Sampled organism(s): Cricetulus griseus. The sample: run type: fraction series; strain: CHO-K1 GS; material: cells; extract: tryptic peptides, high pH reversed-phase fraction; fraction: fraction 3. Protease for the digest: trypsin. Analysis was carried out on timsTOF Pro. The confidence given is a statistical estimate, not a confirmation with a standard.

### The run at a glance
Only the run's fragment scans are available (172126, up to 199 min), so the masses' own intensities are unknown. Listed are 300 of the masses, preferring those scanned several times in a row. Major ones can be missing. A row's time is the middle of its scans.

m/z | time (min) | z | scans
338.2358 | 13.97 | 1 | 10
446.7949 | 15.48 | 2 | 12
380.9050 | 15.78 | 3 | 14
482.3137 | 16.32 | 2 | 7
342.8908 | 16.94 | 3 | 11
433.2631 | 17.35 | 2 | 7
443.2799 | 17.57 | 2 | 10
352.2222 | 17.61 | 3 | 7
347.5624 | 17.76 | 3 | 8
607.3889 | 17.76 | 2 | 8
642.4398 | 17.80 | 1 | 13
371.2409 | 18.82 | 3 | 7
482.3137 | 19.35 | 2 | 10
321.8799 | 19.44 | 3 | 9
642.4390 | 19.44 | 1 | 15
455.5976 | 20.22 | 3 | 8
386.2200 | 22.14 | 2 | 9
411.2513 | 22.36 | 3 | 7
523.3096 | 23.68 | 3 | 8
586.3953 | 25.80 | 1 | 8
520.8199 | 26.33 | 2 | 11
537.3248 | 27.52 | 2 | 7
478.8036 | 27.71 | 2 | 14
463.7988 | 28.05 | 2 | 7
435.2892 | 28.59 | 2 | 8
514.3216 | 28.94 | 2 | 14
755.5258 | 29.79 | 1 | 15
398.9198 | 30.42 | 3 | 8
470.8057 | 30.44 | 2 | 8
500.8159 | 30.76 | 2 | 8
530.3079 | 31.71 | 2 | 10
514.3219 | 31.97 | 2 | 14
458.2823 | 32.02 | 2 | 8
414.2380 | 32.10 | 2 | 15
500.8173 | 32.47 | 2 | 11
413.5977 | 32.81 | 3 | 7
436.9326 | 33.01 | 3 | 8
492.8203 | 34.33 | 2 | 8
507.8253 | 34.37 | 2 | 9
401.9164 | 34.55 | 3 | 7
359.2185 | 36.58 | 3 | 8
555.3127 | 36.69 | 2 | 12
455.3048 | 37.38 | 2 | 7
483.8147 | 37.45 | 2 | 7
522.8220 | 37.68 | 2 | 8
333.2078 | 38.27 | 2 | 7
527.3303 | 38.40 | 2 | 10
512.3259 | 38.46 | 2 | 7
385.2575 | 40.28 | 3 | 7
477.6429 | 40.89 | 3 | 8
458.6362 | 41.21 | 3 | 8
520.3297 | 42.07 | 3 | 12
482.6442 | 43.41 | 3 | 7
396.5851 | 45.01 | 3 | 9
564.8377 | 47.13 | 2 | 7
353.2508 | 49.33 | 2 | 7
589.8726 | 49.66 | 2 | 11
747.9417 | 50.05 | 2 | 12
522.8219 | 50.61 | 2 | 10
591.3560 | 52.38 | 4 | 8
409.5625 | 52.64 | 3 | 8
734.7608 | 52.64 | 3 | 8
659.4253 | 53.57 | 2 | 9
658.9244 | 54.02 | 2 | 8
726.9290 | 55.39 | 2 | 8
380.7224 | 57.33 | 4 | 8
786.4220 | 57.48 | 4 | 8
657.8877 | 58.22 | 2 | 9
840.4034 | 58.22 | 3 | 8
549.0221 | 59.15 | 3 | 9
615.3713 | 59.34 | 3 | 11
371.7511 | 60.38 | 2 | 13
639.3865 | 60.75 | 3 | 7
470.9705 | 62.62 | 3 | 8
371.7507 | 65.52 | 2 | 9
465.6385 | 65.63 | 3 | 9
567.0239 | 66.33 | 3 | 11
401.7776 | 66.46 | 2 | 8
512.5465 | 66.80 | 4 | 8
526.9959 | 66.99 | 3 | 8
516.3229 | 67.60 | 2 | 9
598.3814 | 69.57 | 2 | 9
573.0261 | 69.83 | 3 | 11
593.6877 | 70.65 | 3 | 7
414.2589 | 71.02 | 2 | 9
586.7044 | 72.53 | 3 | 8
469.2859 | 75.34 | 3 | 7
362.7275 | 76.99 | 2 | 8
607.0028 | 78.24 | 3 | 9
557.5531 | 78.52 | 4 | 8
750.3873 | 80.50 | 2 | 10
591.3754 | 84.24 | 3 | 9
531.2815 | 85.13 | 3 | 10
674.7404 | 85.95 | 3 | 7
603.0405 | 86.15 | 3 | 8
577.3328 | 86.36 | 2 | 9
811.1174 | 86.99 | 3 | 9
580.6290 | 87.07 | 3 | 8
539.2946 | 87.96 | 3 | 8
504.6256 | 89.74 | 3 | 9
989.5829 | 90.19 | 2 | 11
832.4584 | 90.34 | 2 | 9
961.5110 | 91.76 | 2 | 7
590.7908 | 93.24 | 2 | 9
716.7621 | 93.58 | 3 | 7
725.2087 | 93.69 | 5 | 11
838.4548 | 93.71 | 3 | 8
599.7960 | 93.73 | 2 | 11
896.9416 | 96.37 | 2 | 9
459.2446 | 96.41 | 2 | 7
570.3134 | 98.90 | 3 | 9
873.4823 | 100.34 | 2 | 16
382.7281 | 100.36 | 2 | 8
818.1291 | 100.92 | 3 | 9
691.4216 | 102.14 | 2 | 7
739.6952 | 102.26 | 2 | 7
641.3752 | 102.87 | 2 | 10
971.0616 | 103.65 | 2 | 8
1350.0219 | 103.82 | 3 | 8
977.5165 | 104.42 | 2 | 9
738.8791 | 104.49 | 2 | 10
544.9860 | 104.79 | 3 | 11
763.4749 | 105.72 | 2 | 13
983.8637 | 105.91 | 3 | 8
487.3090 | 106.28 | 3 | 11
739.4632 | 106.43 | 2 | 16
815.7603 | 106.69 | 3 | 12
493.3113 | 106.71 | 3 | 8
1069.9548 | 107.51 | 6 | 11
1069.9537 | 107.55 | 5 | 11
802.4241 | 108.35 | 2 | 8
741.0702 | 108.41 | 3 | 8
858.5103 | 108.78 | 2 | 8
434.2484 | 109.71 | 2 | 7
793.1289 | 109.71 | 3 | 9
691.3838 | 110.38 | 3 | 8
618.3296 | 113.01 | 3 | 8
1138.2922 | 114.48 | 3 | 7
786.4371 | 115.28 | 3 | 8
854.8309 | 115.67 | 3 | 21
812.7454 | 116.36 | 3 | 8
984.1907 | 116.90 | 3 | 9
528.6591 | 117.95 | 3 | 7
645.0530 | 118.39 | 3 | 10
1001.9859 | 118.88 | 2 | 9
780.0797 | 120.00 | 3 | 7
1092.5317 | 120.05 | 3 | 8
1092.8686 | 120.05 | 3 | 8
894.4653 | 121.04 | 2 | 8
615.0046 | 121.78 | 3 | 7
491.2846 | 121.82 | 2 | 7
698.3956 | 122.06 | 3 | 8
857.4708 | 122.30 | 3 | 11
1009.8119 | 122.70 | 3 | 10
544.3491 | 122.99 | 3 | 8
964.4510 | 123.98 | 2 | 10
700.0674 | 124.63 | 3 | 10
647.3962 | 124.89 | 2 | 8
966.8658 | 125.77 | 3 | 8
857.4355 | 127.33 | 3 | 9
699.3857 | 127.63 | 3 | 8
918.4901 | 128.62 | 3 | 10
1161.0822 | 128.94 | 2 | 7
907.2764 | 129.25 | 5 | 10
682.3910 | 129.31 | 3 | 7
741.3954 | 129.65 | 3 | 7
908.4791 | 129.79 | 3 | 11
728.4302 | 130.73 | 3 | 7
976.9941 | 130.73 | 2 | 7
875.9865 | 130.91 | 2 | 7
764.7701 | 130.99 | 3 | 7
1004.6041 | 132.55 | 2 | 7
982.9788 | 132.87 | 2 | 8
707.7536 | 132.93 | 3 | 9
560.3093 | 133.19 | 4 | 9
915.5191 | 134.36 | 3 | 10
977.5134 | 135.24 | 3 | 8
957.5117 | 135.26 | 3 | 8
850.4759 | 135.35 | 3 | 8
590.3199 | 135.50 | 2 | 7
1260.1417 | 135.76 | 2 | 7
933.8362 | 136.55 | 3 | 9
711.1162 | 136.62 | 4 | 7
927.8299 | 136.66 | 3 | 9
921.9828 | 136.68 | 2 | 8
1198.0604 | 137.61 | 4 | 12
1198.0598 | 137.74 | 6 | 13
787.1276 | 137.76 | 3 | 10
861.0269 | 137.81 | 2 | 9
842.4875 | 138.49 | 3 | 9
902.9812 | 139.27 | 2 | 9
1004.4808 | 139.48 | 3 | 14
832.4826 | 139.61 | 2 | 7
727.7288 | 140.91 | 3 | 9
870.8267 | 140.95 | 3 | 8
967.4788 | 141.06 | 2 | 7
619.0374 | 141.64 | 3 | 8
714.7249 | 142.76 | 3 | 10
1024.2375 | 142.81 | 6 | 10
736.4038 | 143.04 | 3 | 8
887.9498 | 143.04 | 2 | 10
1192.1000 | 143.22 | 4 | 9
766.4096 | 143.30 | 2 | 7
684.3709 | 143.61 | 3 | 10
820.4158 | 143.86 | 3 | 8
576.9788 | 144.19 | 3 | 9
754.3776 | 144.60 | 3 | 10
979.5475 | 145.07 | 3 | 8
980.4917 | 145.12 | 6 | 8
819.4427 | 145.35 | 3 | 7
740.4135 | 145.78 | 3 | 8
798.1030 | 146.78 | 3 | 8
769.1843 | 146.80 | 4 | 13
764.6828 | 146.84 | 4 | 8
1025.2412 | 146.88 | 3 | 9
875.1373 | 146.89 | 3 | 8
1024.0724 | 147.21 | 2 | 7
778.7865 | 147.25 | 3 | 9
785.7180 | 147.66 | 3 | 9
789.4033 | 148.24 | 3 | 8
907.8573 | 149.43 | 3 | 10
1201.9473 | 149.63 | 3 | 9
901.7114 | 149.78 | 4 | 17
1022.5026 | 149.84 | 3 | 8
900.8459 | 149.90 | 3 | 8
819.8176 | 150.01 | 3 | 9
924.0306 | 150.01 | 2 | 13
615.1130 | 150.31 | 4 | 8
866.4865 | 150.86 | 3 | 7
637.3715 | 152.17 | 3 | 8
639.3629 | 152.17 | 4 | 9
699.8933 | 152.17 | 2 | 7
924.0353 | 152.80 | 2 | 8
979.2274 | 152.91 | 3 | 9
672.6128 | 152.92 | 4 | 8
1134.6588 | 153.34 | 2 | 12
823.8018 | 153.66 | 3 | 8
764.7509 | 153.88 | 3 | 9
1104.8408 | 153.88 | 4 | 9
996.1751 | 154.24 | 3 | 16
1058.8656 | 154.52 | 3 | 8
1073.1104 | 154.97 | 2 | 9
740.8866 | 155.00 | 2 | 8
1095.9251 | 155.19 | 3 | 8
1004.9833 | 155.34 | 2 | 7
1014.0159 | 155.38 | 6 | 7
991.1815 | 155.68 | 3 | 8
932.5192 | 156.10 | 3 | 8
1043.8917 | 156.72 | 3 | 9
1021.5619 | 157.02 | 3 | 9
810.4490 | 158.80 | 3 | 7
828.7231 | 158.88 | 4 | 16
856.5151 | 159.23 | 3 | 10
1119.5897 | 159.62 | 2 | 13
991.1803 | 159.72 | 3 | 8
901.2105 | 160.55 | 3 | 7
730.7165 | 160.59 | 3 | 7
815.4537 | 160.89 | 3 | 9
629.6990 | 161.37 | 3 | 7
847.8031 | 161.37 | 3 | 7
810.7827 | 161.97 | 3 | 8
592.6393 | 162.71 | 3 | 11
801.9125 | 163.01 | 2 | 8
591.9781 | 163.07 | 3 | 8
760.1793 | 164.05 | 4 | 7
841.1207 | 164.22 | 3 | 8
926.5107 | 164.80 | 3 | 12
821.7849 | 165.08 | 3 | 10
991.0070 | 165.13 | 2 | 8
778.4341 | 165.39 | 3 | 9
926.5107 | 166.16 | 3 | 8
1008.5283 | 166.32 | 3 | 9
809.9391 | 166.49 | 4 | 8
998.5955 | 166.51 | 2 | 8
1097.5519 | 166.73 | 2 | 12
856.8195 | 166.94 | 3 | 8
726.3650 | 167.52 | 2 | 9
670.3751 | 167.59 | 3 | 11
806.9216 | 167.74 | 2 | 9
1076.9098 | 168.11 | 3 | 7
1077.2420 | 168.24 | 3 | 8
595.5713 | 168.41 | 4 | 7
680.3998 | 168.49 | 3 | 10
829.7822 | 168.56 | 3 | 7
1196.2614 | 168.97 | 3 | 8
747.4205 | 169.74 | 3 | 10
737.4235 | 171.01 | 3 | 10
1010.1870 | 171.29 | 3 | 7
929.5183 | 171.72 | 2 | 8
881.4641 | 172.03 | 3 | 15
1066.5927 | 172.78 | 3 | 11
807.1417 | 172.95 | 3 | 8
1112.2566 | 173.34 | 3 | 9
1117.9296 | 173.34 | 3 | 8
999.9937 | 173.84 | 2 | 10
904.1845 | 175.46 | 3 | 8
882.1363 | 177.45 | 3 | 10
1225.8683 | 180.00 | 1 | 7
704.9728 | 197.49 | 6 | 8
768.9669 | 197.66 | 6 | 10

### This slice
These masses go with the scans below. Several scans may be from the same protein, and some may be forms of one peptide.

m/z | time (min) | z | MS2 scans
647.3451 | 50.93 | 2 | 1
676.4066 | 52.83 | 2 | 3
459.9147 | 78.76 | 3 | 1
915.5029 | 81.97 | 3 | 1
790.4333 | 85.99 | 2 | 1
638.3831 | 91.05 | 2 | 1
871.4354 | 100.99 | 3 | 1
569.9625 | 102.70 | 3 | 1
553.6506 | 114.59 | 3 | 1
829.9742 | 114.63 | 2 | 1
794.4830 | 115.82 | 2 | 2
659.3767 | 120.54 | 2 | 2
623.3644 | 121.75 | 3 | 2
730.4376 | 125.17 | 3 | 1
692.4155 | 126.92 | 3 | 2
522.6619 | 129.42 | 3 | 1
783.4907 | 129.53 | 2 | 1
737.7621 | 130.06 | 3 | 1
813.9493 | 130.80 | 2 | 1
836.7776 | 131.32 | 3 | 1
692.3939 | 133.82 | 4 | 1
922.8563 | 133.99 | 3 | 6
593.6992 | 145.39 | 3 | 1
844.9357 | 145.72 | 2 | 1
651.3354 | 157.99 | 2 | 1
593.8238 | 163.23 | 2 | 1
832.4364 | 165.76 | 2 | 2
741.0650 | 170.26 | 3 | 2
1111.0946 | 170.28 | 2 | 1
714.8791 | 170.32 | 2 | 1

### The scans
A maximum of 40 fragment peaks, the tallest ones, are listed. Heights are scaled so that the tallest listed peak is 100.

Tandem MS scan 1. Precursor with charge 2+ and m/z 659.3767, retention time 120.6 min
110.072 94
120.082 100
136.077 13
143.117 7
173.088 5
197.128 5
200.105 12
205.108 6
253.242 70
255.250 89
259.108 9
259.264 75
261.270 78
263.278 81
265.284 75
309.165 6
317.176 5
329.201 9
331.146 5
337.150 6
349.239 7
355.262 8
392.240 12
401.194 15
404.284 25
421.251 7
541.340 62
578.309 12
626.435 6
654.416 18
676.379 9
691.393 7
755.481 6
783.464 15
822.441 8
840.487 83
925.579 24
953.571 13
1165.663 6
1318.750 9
Shortlist:
1. [TMTpro]-VHLEGIFQA (prob. 98%)
From: Glycylpeptide N-tetradecanoyltransferase (Nmt1, A0A8C2MNF6)
Interpreted peaks: b1 at 404.284, b2 at 541.340, b3 at 654.416, b4 at 783.464, b4++ at 392.240, b5 at 840.487, b6 at 953.571, a3 at 626.435, a6 at 925.579, immonium H at 110.072, immonium F at 120.082

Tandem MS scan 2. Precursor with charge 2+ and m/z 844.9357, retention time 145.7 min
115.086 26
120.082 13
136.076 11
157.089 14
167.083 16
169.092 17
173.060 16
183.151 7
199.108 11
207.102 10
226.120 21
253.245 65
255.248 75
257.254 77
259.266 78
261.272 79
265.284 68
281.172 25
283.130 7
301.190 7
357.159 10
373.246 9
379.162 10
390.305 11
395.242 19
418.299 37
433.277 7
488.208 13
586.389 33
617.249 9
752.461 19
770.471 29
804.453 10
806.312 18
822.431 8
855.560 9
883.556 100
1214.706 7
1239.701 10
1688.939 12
Shortlist:
1. [TMTpro]-LPAPSLPQMMEGN (prob. 80%)
From: Glycylpeptide N-tetradecanoyltransferase (Nmt1, A0A8C2MNF6), if the peptide is right
Interpreted peaks: y7 at 806.312, b1 at 418.299, b3 at 586.389, b5 at 770.471, b6 at 883.556, b9 at 1239.701, b5-H2O at 752.461, a1 at 390.305, a6 at 855.560, int. PQM at 357.159

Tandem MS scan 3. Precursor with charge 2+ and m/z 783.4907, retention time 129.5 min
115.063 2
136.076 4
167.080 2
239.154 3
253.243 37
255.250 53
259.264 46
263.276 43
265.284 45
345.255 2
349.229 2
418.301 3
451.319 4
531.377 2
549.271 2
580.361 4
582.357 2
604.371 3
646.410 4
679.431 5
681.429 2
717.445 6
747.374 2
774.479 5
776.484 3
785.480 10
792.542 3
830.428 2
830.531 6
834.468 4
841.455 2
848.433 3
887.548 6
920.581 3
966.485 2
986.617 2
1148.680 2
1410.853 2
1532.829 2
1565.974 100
Shortlist:
1. [TMTpro]-LLDQIVEK[TMTpro] (prob. 90%)
From: Far upstream element-binding protein 1 (H671_1g1605, A0A098KXA8)
Interpreted peaks: y1 at 451.319, y2 at 580.361, y3 at 679.431, y5 at 920.581, y7 at 1148.680, b1 at 418.301, b2 at 531.377, b3 at 646.410, b4 at 774.479, b5 at 887.548, b6 at 986.617, precursor at 1565.974

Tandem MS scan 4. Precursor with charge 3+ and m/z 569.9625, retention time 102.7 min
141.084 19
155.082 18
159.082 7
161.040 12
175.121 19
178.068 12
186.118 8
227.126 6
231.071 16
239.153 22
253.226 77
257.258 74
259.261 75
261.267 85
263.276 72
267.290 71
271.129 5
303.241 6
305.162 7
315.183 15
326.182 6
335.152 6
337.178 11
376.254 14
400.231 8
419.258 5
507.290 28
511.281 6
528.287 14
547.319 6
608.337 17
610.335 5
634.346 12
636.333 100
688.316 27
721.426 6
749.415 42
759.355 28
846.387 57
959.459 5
Shortlist:
1. [TMTpro]-AMELLSAC[Carbamidomethyl]QGPAR (prob. 99%)
From: a variant or close relative of Glycylpeptide N-tetradecanoyltransferase (Nmt1, A0A8C2MNF6)
Interpreted peaks: y1 at 175.121, y4 at 400.231, y5 at 528.287, y6 at 688.316, y7 at 759.355, y8 at 846.387, y9 at 959.459, b1 at 376.254, b2 at 507.290, b3 at 636.333, b4 at 749.415, y3-NH3 at 326.182, a3 at 608.337, a4 at 721.426

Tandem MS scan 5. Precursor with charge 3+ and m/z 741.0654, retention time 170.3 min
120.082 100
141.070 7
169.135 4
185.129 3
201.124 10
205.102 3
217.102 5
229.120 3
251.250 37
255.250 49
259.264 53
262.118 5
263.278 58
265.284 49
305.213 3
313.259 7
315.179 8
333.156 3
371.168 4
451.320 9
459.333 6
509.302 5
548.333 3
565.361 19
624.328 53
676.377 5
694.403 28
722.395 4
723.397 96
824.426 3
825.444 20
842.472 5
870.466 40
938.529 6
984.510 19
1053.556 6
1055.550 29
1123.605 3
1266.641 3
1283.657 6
Shortlist:
1. [TMTpro]-GFDVFNALDLMENK[TMTpro] (prob. 99%)
From: Glycylpeptide N-tetradecanoyltransferase (Nmt1, A0A8C2MNF6)
Interpreted peaks: y1 at 451.320, y2 at 565.361, y3 at 694.403, y4 at 825.444, y5 at 938.529, y6 at 1053.556, b2 at 509.302, b3 at 624.328, b4 at 723.397, b5 at 870.466, b6 at 984.510, b7 at 1055.550, b9 at 1283.657, y2-NH3 at 548.333, b9-NH3 at 1266.641, a5 at 842.472, int. AL at 185.129, int. LD-CO at 201.124, int. LD at 229.120, int. FN at 262.118, int. FNA at 333.156, immonium F at 120.082, intact tag at 305.213

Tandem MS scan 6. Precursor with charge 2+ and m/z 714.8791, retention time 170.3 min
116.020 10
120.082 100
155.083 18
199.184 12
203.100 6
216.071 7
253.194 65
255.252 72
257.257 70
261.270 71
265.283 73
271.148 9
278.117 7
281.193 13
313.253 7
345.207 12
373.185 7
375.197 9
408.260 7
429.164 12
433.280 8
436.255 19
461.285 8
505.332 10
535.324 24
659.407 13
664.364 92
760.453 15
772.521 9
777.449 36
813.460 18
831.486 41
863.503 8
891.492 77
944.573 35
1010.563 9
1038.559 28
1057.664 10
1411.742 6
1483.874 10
Shortlist:
1. [TMTpro]-MVEINFLC[Carbamidomethyl]V (prob. 99%)
From: Glycylpeptide N-tetradecanoyltransferase (Nmt1, A0A8C2MNF6)
Interpreted peaks: y2 at 278.117, b1 at 436.255, b2 at 535.324, b3 at 664.364, b4 at 777.449, b5 at 891.492, b6 at 1038.559, a1 at 408.260, a5 at 863.503, a6 at 1010.563, immonium F at 120.082

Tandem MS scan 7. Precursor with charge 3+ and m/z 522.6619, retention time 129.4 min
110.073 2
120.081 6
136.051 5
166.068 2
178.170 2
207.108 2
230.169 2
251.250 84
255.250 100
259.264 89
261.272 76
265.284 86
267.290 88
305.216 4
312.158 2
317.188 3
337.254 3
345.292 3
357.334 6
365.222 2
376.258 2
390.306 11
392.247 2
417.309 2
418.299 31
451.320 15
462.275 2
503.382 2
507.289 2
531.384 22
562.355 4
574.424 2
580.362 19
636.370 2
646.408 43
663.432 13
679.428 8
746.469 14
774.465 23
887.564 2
Same neutral mass as scan 3, at another charge and at about the same time. The peaks in common include scan 3's b1, b2, b3, b4, b5, y1, y2 and y3.
Shortlist:
1. [TMTpro]-LLDQIVEK[TMTpro] (prob. 99%)
From: Far upstream element-binding protein 1 (H671_1g1605, A0A098KXA8)
Interpreted peaks: y1 at 451.320, y2 at 580.362, y3 at 679.428, b1 at 418.299, b2 at 531.384, b3 at 646.408, b4 at 774.465, b5 at 887.564, y2-H2O at 562.355, a1 at 390.306, a2 at 503.382, a4 at 746.469, intact tag at 305.216

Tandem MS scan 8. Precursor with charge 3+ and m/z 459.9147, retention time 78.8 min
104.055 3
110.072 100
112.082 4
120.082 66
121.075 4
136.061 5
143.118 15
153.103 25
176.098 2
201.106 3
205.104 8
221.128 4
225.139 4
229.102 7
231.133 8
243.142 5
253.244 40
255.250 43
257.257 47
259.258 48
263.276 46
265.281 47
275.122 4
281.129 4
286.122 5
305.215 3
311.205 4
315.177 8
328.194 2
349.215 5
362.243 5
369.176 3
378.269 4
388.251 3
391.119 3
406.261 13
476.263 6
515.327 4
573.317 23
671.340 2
Shortlist:
1. [TMTpro]-THFDPMGIR (prob. 90%)
From: tRNA (guanine(27)-N(2))-dimethyltransferase (Trmt1l, A0A9J7G2V4)
Interpreted peaks: y4 at 476.263, y5 at 573.317, b1 at 406.261, y3-NH3 at 328.194, a1 at 378.269, a2 at 515.327, int. PMG at 286.122, immonium M at 104.055, immonium H at 110.072, immonium F at 120.082, intact tag at 305.215

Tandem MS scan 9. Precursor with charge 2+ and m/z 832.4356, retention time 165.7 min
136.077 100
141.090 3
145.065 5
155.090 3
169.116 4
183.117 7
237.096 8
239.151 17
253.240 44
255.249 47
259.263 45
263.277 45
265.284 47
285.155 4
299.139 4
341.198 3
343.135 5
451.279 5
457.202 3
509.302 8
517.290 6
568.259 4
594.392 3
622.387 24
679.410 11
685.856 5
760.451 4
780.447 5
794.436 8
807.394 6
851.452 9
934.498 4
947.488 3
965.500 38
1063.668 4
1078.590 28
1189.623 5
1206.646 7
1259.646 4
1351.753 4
Shortlist:
1. [TMTpro]-FGIGDGNLQYYL (prob. 99%)
From: Glycylpeptide N-tetradecanoyltransferase (Nmt1, A0A8C2MNF6)
Interpreted peaks: b2 at 509.302, b3 at 622.387, b4 at 679.410, b5 at 794.436, b6 at 851.452, b7 at 965.500, b8 at 1078.590, b9 at 1206.646, b7-H2O at 947.488, b9-NH3 at 1189.623, a3 at 594.392, int. GNL at 285.155, immonium Y at 136.077

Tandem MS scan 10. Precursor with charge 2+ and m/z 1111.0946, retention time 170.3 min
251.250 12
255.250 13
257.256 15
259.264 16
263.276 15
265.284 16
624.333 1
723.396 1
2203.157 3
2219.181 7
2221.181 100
Shortlist:
1. [TMTpro]-GFDVFNALDLMENK[TMTpro] (prob. 60%)
From: Glycylpeptide N-tetradecanoyltransferase (Nmt1, A0A8C2MNF6), if the peptide is right
Interpreted peaks: b3 at 624.333, b4 at 723.396, precursor at 2221.181

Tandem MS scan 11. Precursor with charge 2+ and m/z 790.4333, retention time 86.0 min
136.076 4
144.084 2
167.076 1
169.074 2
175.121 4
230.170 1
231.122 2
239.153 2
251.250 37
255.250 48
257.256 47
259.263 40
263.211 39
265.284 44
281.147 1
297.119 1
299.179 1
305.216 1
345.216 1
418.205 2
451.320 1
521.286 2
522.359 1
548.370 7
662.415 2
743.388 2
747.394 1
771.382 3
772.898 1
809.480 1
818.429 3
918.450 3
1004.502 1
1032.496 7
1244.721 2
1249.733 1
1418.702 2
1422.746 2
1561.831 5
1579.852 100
Shortlist:
1. [TMTpro]-TDSYFNPK[TMTpro] (prob. 90%)
From: tRNA (guanine(27)-N(2))-dimethyltransferase (Trmt1l, A0A9J7G2V4)
Interpreted peaks: y1 at 451.320, y2 at 548.370, y3 at 662.415, y4 at 809.480, b2 at 521.286, b4 at 771.382, b5 at 918.450, b6 at 1032.496, a4 at 743.388, a6 at 1004.502, precursor at 1579.852, immonium Y at 136.076, intact tag at 305.216

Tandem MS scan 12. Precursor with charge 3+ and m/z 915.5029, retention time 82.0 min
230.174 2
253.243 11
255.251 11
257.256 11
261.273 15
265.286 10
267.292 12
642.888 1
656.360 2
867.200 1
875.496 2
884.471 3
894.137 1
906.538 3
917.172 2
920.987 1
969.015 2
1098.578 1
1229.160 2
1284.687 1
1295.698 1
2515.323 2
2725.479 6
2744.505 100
Shortlist: no peptide assigned

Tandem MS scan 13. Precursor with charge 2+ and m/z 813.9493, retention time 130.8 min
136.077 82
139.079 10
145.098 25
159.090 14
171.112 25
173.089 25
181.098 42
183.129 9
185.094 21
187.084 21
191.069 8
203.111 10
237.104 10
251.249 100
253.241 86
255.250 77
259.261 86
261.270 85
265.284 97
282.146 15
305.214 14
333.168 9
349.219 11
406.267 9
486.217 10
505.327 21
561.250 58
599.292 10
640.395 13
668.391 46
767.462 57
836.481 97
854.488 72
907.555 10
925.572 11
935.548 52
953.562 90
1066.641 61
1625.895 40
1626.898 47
Shortlist:
1. [TMTpro]-TVYVSVLPTTADG (prob. 99%)
From: Isoleucine--tRNA ligase, cytoplasmic (Iars1, G3HP24)
Interpreted peaks: y2 at 191.069, y6 at 561.250, b1 at 406.267, b2 at 505.327, b3 at 668.391, b4 at 767.462, b5 at 854.488, b6 at 953.562, b7 at 1066.641, b5-H2O at 836.481, b6-H2O at 935.548, a3 at 640.395, int. PTTAD at 486.217, immonium Y at 136.077, intact tag at 305.214

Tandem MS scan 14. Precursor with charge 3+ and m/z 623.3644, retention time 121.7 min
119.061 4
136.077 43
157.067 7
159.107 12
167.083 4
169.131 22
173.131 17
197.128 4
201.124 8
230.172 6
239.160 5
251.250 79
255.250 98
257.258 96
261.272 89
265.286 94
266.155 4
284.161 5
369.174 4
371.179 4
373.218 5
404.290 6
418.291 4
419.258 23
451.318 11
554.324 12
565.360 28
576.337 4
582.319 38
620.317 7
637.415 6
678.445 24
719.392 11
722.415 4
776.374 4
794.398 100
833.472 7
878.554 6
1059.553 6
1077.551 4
Shortlist:
1. [TMTpro]-NYPDPVSIINK[TMTpro] (prob. 99%)
From: Isoleucine--tRNA ligase, cytoplasmic (Iars1, G3HP24)
Interpreted peaks: y1 at 451.318, y2 at 565.360, y3 at 678.445, y5 at 878.554, b1 at 419.258, b2 at 582.319, b4 at 794.398, b7 at 1077.551, a2 at 554.324, int. PVS at 284.161, immonium Y at 136.077

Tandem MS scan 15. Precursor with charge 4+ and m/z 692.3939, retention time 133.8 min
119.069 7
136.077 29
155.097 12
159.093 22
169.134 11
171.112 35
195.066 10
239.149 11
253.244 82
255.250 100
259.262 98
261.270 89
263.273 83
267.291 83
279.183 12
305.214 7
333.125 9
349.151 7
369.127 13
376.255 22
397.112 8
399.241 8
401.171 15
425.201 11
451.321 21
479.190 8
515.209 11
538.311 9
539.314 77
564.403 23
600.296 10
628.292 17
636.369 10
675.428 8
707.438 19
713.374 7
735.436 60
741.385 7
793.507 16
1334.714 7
Shortlist:
1. [TMTpro]-AYPVPTSDNILIQEQTQLK[TMTpro] (prob. 90%)
From: Isoleucine--tRNA ligase, cytoplasmic (Iars1, G3HP24)
Interpreted peaks: y1 at 451.321, y2 at 564.403, y4 at 793.507, b1 at 376.255, b2 at 539.314, b3 at 636.369, b4 at 735.436, y3-NH3 at 675.428, a4 at 707.438, int. PTSDN at 515.209, int. PTSDNI at 628.292, immonium Y at 136.077, intact tag at 305.214

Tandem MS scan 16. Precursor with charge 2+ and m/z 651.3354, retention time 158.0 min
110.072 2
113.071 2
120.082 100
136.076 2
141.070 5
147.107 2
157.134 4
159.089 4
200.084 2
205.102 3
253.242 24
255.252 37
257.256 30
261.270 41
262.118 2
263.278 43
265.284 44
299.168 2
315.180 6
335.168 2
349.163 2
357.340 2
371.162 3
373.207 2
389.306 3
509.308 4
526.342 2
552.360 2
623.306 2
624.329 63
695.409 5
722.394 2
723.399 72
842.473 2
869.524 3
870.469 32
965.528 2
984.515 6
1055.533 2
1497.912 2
Against scan 5, the neutral mass is about 919.52 Da lighter. Recurring here: scan 5's b2, b3, b4, b5, b6 and b7.
Shortlist:
1. [TMTpro]-GFDVFNALD (prob. 95%)
From: Glycylpeptide N-tetradecanoyltransferase (Nmt1, A0A8C2MNF6)
Interpreted peaks: b2 at 509.308, b3 at 624.329, b4 at 723.399, b5 at 870.469, b6 at 984.515, b7 at 1055.533, a4 at 695.409, a5 at 842.473, int. FN at 262.118, immonium F at 120.082

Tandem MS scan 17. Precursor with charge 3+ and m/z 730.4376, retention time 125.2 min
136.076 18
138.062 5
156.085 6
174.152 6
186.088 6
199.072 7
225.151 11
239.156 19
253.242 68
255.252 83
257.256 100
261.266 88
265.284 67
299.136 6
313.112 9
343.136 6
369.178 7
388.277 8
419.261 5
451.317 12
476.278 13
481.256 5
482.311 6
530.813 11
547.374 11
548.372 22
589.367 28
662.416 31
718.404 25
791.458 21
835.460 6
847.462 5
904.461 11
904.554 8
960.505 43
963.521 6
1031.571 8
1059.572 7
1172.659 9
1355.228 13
Shortlist:
1. [TMTpro]-NGIEQGGVLLLENPK[TMTpro] (prob. 90%)
From: Isoleucine--tRNA ligase, cytoplasmic (Iars1, G3HP24)
Interpreted peaks: y1 at 451.317, y2 at 548.372, y3 at 662.416, y4 at 791.458, b1 at 419.261, b2 at 476.278, b3 at 589.367, b4 at 718.404, b7 at 960.505, b8 at 1059.572, b9 at 1172.659

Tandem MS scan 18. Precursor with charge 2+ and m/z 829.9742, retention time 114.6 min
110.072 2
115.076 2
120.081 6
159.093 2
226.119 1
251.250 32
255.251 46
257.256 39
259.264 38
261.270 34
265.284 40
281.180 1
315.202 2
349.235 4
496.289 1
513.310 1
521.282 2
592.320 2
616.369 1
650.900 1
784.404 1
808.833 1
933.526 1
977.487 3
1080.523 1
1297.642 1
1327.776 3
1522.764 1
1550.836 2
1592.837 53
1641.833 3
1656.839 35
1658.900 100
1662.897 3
Shortlist:
1. [TMTpro]-TDAPLMQFK[TMTpro] (prob. 85%)
From: tRNA (guanine(27)-N(2))-dimethyltransferase (Trmt1l, A0A9J7G2V4)
Interpreted peaks: b2 at 521.282, b3 at 592.320, immonium F at 120.081

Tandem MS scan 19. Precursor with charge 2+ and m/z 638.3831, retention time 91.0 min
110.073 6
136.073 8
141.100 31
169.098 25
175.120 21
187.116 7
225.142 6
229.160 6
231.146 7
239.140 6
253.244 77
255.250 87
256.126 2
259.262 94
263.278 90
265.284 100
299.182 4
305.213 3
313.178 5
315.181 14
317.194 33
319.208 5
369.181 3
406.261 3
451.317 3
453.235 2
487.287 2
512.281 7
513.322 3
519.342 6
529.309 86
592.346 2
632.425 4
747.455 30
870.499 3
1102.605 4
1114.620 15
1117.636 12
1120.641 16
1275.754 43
Shortlist:
1. [TMTpro]-TLIDPASVR (prob. 99%)
From: Isoleucine--tRNA ligase, cytoplasmic (Iars1, G3HP24)
Interpreted peaks: y1 at 175.120, y5 at 529.309, y8 at 870.499, b1 at 406.261, b2 at 519.342, b3 at 632.425, b4 at 747.455, y5-NH3 at 512.281, precursor at 1275.754, intact tag at 305.213

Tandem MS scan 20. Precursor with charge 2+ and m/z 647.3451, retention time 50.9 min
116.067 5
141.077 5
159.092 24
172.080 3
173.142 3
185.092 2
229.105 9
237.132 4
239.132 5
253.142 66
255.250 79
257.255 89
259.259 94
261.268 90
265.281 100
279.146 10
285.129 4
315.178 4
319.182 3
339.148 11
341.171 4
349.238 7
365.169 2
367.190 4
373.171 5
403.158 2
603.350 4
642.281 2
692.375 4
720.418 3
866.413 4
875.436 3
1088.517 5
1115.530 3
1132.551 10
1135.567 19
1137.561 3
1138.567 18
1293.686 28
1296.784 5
Shortlist:
1. [TMTpro]-NSWQTTPR (prob. 90%)
From: hyaluronoglucosaminidase (H671_3g8843, A0A061IFA6)
Interpreted peaks: y7 at 875.436, b3 at 692.375, precursor at 1293.686, immonium W at 159.092

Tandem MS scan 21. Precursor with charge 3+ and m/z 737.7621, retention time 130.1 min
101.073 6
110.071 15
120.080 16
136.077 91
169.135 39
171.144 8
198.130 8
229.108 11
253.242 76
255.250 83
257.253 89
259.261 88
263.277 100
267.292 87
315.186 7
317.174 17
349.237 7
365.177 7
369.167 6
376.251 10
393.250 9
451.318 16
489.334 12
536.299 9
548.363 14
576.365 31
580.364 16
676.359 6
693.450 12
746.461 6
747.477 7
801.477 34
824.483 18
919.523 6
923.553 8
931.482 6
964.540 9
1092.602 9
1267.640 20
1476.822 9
Shortlist:
1. [TMTpro]-AISPQYQPVVMLEK[TMTpro] (prob. 99%)
From: hyaluronoglucosaminidase (H671_3g8843, A0A061IFA6)
Interpreted peaks: y1 at 451.318, y2 at 580.364, y3 at 693.450, y4 at 824.483, y5 at 923.553, b1 at 376.251, b2 at 489.334, b3 at 576.365, b5 at 801.477, b6 at 964.540, b7 at 1092.602, immonium Y at 136.077

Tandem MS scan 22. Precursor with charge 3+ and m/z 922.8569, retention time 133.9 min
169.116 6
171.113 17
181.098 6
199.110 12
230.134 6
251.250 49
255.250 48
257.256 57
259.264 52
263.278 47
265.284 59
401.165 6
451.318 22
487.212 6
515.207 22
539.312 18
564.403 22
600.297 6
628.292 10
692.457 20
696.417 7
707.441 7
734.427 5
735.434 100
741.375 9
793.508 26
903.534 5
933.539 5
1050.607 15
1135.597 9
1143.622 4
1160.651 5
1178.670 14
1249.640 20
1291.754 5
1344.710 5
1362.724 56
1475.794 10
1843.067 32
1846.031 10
The same neutral mass as scan 15, at another charge and at about the same time. Recurring here: that scan's b2, b4, y1, y2 and y4.
Shortlist:
1. [TMTpro]-AYPVPTSDNILIQEQTQLK[TMTpro] (prob. 99%)
From: Isoleucine--tRNA ligase, cytoplasmic (Iars1, G3HP24)
Interpreted peaks: y1 at 451.318, y2 at 564.403, y3 at 692.457, y4 at 793.508, y6 at 1050.607, y7 at 1178.670, y8 at 1291.754, b2 at 539.312, b4 at 735.434, b6 at 933.539, b8 at 1135.597, b9 at 1249.640, b10 at 1362.724, b11 at 1475.794, y7-H2O at 1160.651, b10-H2O at 1344.710, a4 at 707.441, int. PTSD at 401.165, int. QEQT at 487.212, int. PTSDN at 515.207, int. PTSDNI at 628.292

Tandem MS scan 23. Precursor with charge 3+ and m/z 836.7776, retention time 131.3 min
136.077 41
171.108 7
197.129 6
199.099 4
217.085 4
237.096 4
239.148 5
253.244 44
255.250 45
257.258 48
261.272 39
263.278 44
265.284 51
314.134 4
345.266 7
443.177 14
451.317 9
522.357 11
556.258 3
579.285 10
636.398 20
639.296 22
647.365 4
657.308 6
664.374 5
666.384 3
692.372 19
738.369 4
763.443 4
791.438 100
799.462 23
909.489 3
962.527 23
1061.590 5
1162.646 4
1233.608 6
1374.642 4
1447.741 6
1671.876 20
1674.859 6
Shortlist:
1. [TMTpro]-C[Carbamidomethyl]NLVPTDEITVYYNAK[TMTpro] (prob. 99%)
From: Isoleucine--tRNA ligase, cytoplasmic (Iars1, G3HP24)
Interpreted peaks: y1 at 451.317, y2 at 522.357, y3 at 636.398, y4 at 799.462, y5 at 962.527, y6 at 1061.590, y7 at 1162.646, b2 at 579.285, b3 at 692.372, b4 at 791.438, b8 at 1233.608, b10 at 1447.741, a3 at 664.374, a4 at 763.443, int. VP at 197.129, int. PTD at 314.134, int. PTDE at 443.177, int. PTDEI at 556.258, int. PTDEIT at 657.308, immonium Y at 136.077

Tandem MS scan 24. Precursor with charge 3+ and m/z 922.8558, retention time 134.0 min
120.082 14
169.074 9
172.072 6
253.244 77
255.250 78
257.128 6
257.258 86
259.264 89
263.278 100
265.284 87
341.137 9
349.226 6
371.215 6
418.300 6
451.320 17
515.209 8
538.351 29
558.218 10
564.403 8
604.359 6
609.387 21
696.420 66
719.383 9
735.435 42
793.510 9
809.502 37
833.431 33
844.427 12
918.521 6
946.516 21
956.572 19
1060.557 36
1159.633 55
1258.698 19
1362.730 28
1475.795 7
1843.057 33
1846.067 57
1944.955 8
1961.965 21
The same neutral mass as scan 15, in a different charge state and at about the same time. Recurring here: that scan's b4, y1, y2 and y4.
Shortlist:
1. [TMTpro]-AYPVPTSDNILIQEQTQLK[TMTpro] (prob. 90%)
From: Isoleucine--tRNA ligase, cytoplasmic (Iars1, G3HP24)
Interpreted peaks: y1 at 451.320, y2 at 564.403, y4 at 793.510, b4 at 735.435, b10 at 1362.730, b11 at 1475.795

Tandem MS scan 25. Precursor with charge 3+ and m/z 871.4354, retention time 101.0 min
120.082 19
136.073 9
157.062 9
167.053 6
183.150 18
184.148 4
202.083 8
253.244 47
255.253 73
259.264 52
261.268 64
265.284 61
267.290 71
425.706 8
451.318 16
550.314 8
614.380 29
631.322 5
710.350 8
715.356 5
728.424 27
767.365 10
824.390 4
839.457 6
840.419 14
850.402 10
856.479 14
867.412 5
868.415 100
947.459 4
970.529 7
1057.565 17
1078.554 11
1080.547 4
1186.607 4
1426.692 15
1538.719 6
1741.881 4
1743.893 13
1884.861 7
Shortlist:
1. [TMTpro]-SSAC[Carbamidomethyl]GTPLSNFESNQNYK[TMTpro] (prob. 99%)
From: Isoleucine--tRNA ligase, cytoplasmic (Iars1, G3HP24)
Interpreted peaks: y1 at 451.318, y2 at 614.380, y3 at 728.424, y4 at 856.479, y5 at 970.529, y6 at 1057.565, y7 at 1186.607, b3 at 550.314, b4 at 710.350, b5 at 767.365, b6 at 868.415, b8 at 1078.554, b11 at 1426.692, b15 at 1884.861, y4-NH3 at 839.457, y9-H2O++ at 715.356, b6-H2O at 850.402, b7-H2O at 947.459, b12-NH3 at 1538.719, a6 at 840.419, int. SN at 202.083, immonium F at 120.082, immonium Y at 136.073

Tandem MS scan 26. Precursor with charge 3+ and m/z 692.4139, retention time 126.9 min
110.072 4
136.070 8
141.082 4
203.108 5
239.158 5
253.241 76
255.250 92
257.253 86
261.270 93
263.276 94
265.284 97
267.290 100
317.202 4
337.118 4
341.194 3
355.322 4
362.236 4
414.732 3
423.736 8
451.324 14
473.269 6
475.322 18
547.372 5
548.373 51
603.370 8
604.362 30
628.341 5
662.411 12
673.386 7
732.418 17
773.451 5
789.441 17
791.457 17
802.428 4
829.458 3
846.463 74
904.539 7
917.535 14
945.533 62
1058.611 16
Relative to scan 17, this peptide measures about 114.07 Da lighter. The peaks in common include scan 17's y1, y2, y3 and y4. Shifted by that mass: scan 17's b9 to 1058.611 (b8 here).
Shortlist:
1. [TMTpro]-GIEQGGVLLLENPK[TMTpro] (prob. 99%)
From: Isoleucine--tRNA ligase, cytoplasmic (Iars1, G3HP24)
Interpreted peaks: y1 at 451.324, y2 at 548.373, y3 at 662.411, y4 at 791.457, y5 at 904.539, b1 at 362.236, b2 at 475.322, b3 at 604.362, b4 at 732.418, b5 at 789.441, b6 at 846.463, b7 at 945.533, b8 at 1058.611, y4-H2O at 773.451, a7 at 917.535

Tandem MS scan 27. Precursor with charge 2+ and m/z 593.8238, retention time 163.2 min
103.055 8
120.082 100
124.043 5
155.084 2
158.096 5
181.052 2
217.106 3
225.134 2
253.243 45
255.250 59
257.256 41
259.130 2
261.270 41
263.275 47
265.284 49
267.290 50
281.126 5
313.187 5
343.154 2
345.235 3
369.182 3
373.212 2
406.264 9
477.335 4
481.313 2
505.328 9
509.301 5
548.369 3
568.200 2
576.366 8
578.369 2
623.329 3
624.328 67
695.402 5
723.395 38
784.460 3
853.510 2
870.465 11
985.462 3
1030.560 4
Against scan 16, the neutral mass is about 115.02 Da lighter. The peaks in common include scan 16's b2, b3, b4 and b5.
Shortlist:
1. [TMTpro]-GFDVFNAL (prob. 85%)
From: Glycylpeptide N-tetradecanoyltransferase (Nmt1, A0A8C2MNF6)
Interpreted peaks: b2 at 509.301, b3 at 624.328, b4 at 723.395, b5 at 870.465, a2 at 481.313, a4 at 695.402, immonium F at 120.082

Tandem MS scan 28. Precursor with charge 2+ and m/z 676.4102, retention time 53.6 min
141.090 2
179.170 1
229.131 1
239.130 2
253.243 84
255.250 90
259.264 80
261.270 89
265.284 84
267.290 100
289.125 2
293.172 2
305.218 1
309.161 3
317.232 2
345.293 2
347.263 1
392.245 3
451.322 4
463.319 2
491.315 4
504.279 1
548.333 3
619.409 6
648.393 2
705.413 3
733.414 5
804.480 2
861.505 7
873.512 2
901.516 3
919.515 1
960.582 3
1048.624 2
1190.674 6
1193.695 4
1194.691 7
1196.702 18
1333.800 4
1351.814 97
Shortlist:
1. [TMTpro]-SVGQGPAK[TMTpro] (prob. 70%)
From: Glycylpeptide N-tetradecanoyltransferase (Nmt1, A0A8C2MNF6), if the peptide is right
Interpreted peaks: y1 at 451.322, y3 at 619.409, y5 at 804.480, y6 at 861.505, y7 at 960.582, b1 at 392.245, b2 at 491.315, b3 at 548.333, b5 at 733.414, b7 at 901.516, a2 at 463.319, a7 at 873.512, precursor at 1351.814

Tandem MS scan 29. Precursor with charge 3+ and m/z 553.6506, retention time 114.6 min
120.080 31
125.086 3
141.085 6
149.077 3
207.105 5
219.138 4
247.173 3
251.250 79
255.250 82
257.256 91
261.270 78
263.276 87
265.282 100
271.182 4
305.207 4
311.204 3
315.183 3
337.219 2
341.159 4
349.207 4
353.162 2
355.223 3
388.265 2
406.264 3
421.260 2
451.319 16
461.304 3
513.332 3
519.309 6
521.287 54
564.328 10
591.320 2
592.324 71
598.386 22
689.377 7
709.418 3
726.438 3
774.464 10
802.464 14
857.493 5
Shortlist:
1. [TMTpro]-TDAPLMQFK[TMTpro] (prob. 99%)
From: tRNA (guanine(27)-N(2))-dimethyltransferase (Trmt1l, A0A9J7G2V4)
Interpreted peaks: y1 at 451.319, y2 at 598.386, y3 at 726.438, y4 at 857.493, b1 at 406.264, b2 at 521.287, b3 at 592.324, b4 at 689.377, b5 at 802.464, y3-NH3 at 709.418, a3 at 564.328, a5 at 774.464, immonium F at 120.080

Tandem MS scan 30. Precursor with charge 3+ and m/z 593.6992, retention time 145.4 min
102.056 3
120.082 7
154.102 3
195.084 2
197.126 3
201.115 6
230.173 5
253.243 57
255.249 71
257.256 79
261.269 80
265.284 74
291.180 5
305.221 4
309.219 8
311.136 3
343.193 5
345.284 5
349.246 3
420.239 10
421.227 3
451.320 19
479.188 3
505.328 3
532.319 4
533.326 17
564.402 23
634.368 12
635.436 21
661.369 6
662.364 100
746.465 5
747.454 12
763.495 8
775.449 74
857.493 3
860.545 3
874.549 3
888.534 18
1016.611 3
Shortlist:
1. [TMTpro]-DLELLQQALK[TMTpro] (prob. 99%)
From: hyaluronoglucosaminidase (H671_3g8843, A0A061IFA6)
Interpreted peaks: y1 at 451.320, y2 at 564.402, y3 at 635.436, y4 at 763.495, b1 at 420.239, b2 at 533.326, b3 at 662.364, b4 at 775.449, b5 at 888.534, y4-NH3 at 746.465, a2 at 505.328, a3 at 634.368, a4 at 747.454, immonium E at 102.056

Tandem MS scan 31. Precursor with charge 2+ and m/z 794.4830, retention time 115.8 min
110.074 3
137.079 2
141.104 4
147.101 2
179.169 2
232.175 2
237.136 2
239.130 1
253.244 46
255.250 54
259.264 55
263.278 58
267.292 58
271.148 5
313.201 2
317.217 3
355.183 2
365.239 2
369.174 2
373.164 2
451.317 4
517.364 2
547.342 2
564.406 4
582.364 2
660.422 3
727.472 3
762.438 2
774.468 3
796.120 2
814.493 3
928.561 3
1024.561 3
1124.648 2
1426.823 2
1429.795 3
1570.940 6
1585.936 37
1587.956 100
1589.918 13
Shortlist:
1. [TMTpro]-ELINSYLK[TMTpro] (prob. 90%)
From: a variant or close relative of Glycylpeptide N-tetradecanoyltransferase (Nmt1, A0A8C2MNF6)
Interpreted peaks: y1 at 451.317, y2 at 564.406, y3 at 727.472, y4 at 814.493, b2 at 547.342, b3 at 660.422, b4 at 774.468, b6 at 1024.561, precursor at 1587.956

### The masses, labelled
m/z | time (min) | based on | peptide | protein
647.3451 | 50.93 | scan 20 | [TMTpro]-NSWQTTPR | hyaluronoglucosaminidase (A0A061IFA6)
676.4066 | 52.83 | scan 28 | [TMTpro]-SVGQGPAK[TMTpro] (uncertain) | Nmt1, if the peptide is right
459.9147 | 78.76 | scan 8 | [TMTpro]-THFDPMGIR | Trmt1l
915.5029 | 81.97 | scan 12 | unassigned | -
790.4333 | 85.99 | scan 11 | [TMTpro]-TDSYFNPK[TMTpro] | Trmt1l
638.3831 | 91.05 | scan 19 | [TMTpro]-TLIDPASVR | Iars1
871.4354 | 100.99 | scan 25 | [TMTpro]-SSAC[Carbamidomethyl]GTPLSNFESNQNYK[TMTpro] | Iars1
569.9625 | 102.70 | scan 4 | [TMTpro]-AMELLSAC[Carbamidomethyl]QGPAR | a variant or close relative of Nmt1
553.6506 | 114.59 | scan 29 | [TMTpro]-TDAPLMQFK[TMTpro] | Trmt1l
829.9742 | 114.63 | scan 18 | [TMTpro]-TDAPLMQFK[TMTpro] | Trmt1l
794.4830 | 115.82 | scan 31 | [TMTpro]-ELINSYLK[TMTpro] | a variant or close relative of Nmt1
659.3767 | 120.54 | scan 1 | [TMTpro]-VHLEGIFQA | Nmt1
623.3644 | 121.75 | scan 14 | [TMTpro]-NYPDPVSIINK[TMTpro] | Iars1
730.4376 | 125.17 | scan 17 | [TMTpro]-NGIEQGGVLLLENPK[TMTpro] | Iars1
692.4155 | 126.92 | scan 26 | [TMTpro]-GIEQGGVLLLENPK[TMTpro] | Iars1
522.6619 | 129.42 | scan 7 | [TMTpro]-LLDQIVEK[TMTpro] | Far upstream element-binding protein 1 (A0A098KXA8)
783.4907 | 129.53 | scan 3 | [TMTpro]-LLDQIVEK[TMTpro] | Far upstream element-binding protein 1 (A0A098KXA8)
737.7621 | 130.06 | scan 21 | [TMTpro]-AISPQYQPVVMLEK[TMTpro] | hyaluronoglucosaminidase (A0A061IFA6)
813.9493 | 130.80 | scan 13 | [TMTpro]-TVYVSVLPTTADG | Iars1
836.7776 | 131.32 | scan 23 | [TMTpro]-C[Carbamidomethyl]NLVPTDEITVYYNAK[TMTpro] | Iars1
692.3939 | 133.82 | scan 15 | [TMTpro]-AYPVPTSDNILIQEQTQLK[TMTpro] | Iars1
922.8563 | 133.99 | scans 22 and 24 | [TMTpro]-AYPVPTSDNILIQEQTQLK[TMTpro] | Iars1
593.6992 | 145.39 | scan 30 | [TMTpro]-DLELLQQALK[TMTpro] | hyaluronoglucosaminidase (A0A061IFA6)
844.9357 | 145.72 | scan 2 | [TMTpro]-LPAPSLPQMMEGN (uncertain) | Nmt1, if the peptide is right
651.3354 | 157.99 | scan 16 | [TMTpro]-GFDVFNALD | Nmt1
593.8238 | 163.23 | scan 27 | [TMTpro]-GFDVFNAL | Nmt1
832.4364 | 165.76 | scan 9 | [TMTpro]-FGIGDGNLQYYL | Nmt1
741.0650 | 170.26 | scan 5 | [TMTpro]-GFDVFNALDLMENK[TMTpro] | Nmt1
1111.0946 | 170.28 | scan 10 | [TMTpro]-GFDVFNALDLMENK[TMTpro] (uncertain) | Nmt1, if the peptide is right
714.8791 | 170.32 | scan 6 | [TMTpro]-MVEINFLC[Carbamidomethyl]V | Nmt1

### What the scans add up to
- Scans 1, 4, 5, 6, 9, 16, 27 and 31: 8 peptides of Glycylpeptide N-tetradecanoyltransferase (Nmt1, A0A8C2MNF6) or of its close relatives. Scans 2, 10 and 28 may belong here too.
- Scans 8, 11, 18 and 29: 3 peptides of tRNA (guanine(27)-N(2))-dimethyltransferase (Trmt1l, A0A9J7G2V4). These scans cover residues 251-258 and 669-686 of its 734 residues.
- Scans 13, 14, 15, 17, 19, 22, 23, 24, 25 and 26: 8 peptides of Isoleucine--tRNA ligase, cytoplasmic (Iars1, G3HP24). These scans cover residues 182-199, 607-617, 786-794, 1001-1016, 1043-1061, 1090-1104 and 1250-1262 of its 1262 residues.
- Scans 20, 21 and 30: 3 peptides of hyaluronoglucosaminidase (H671_3g8843, A0A061IFA6). These scans cover residues 905-912, 1066-1079 and 1409-1418 of its 1441 residues.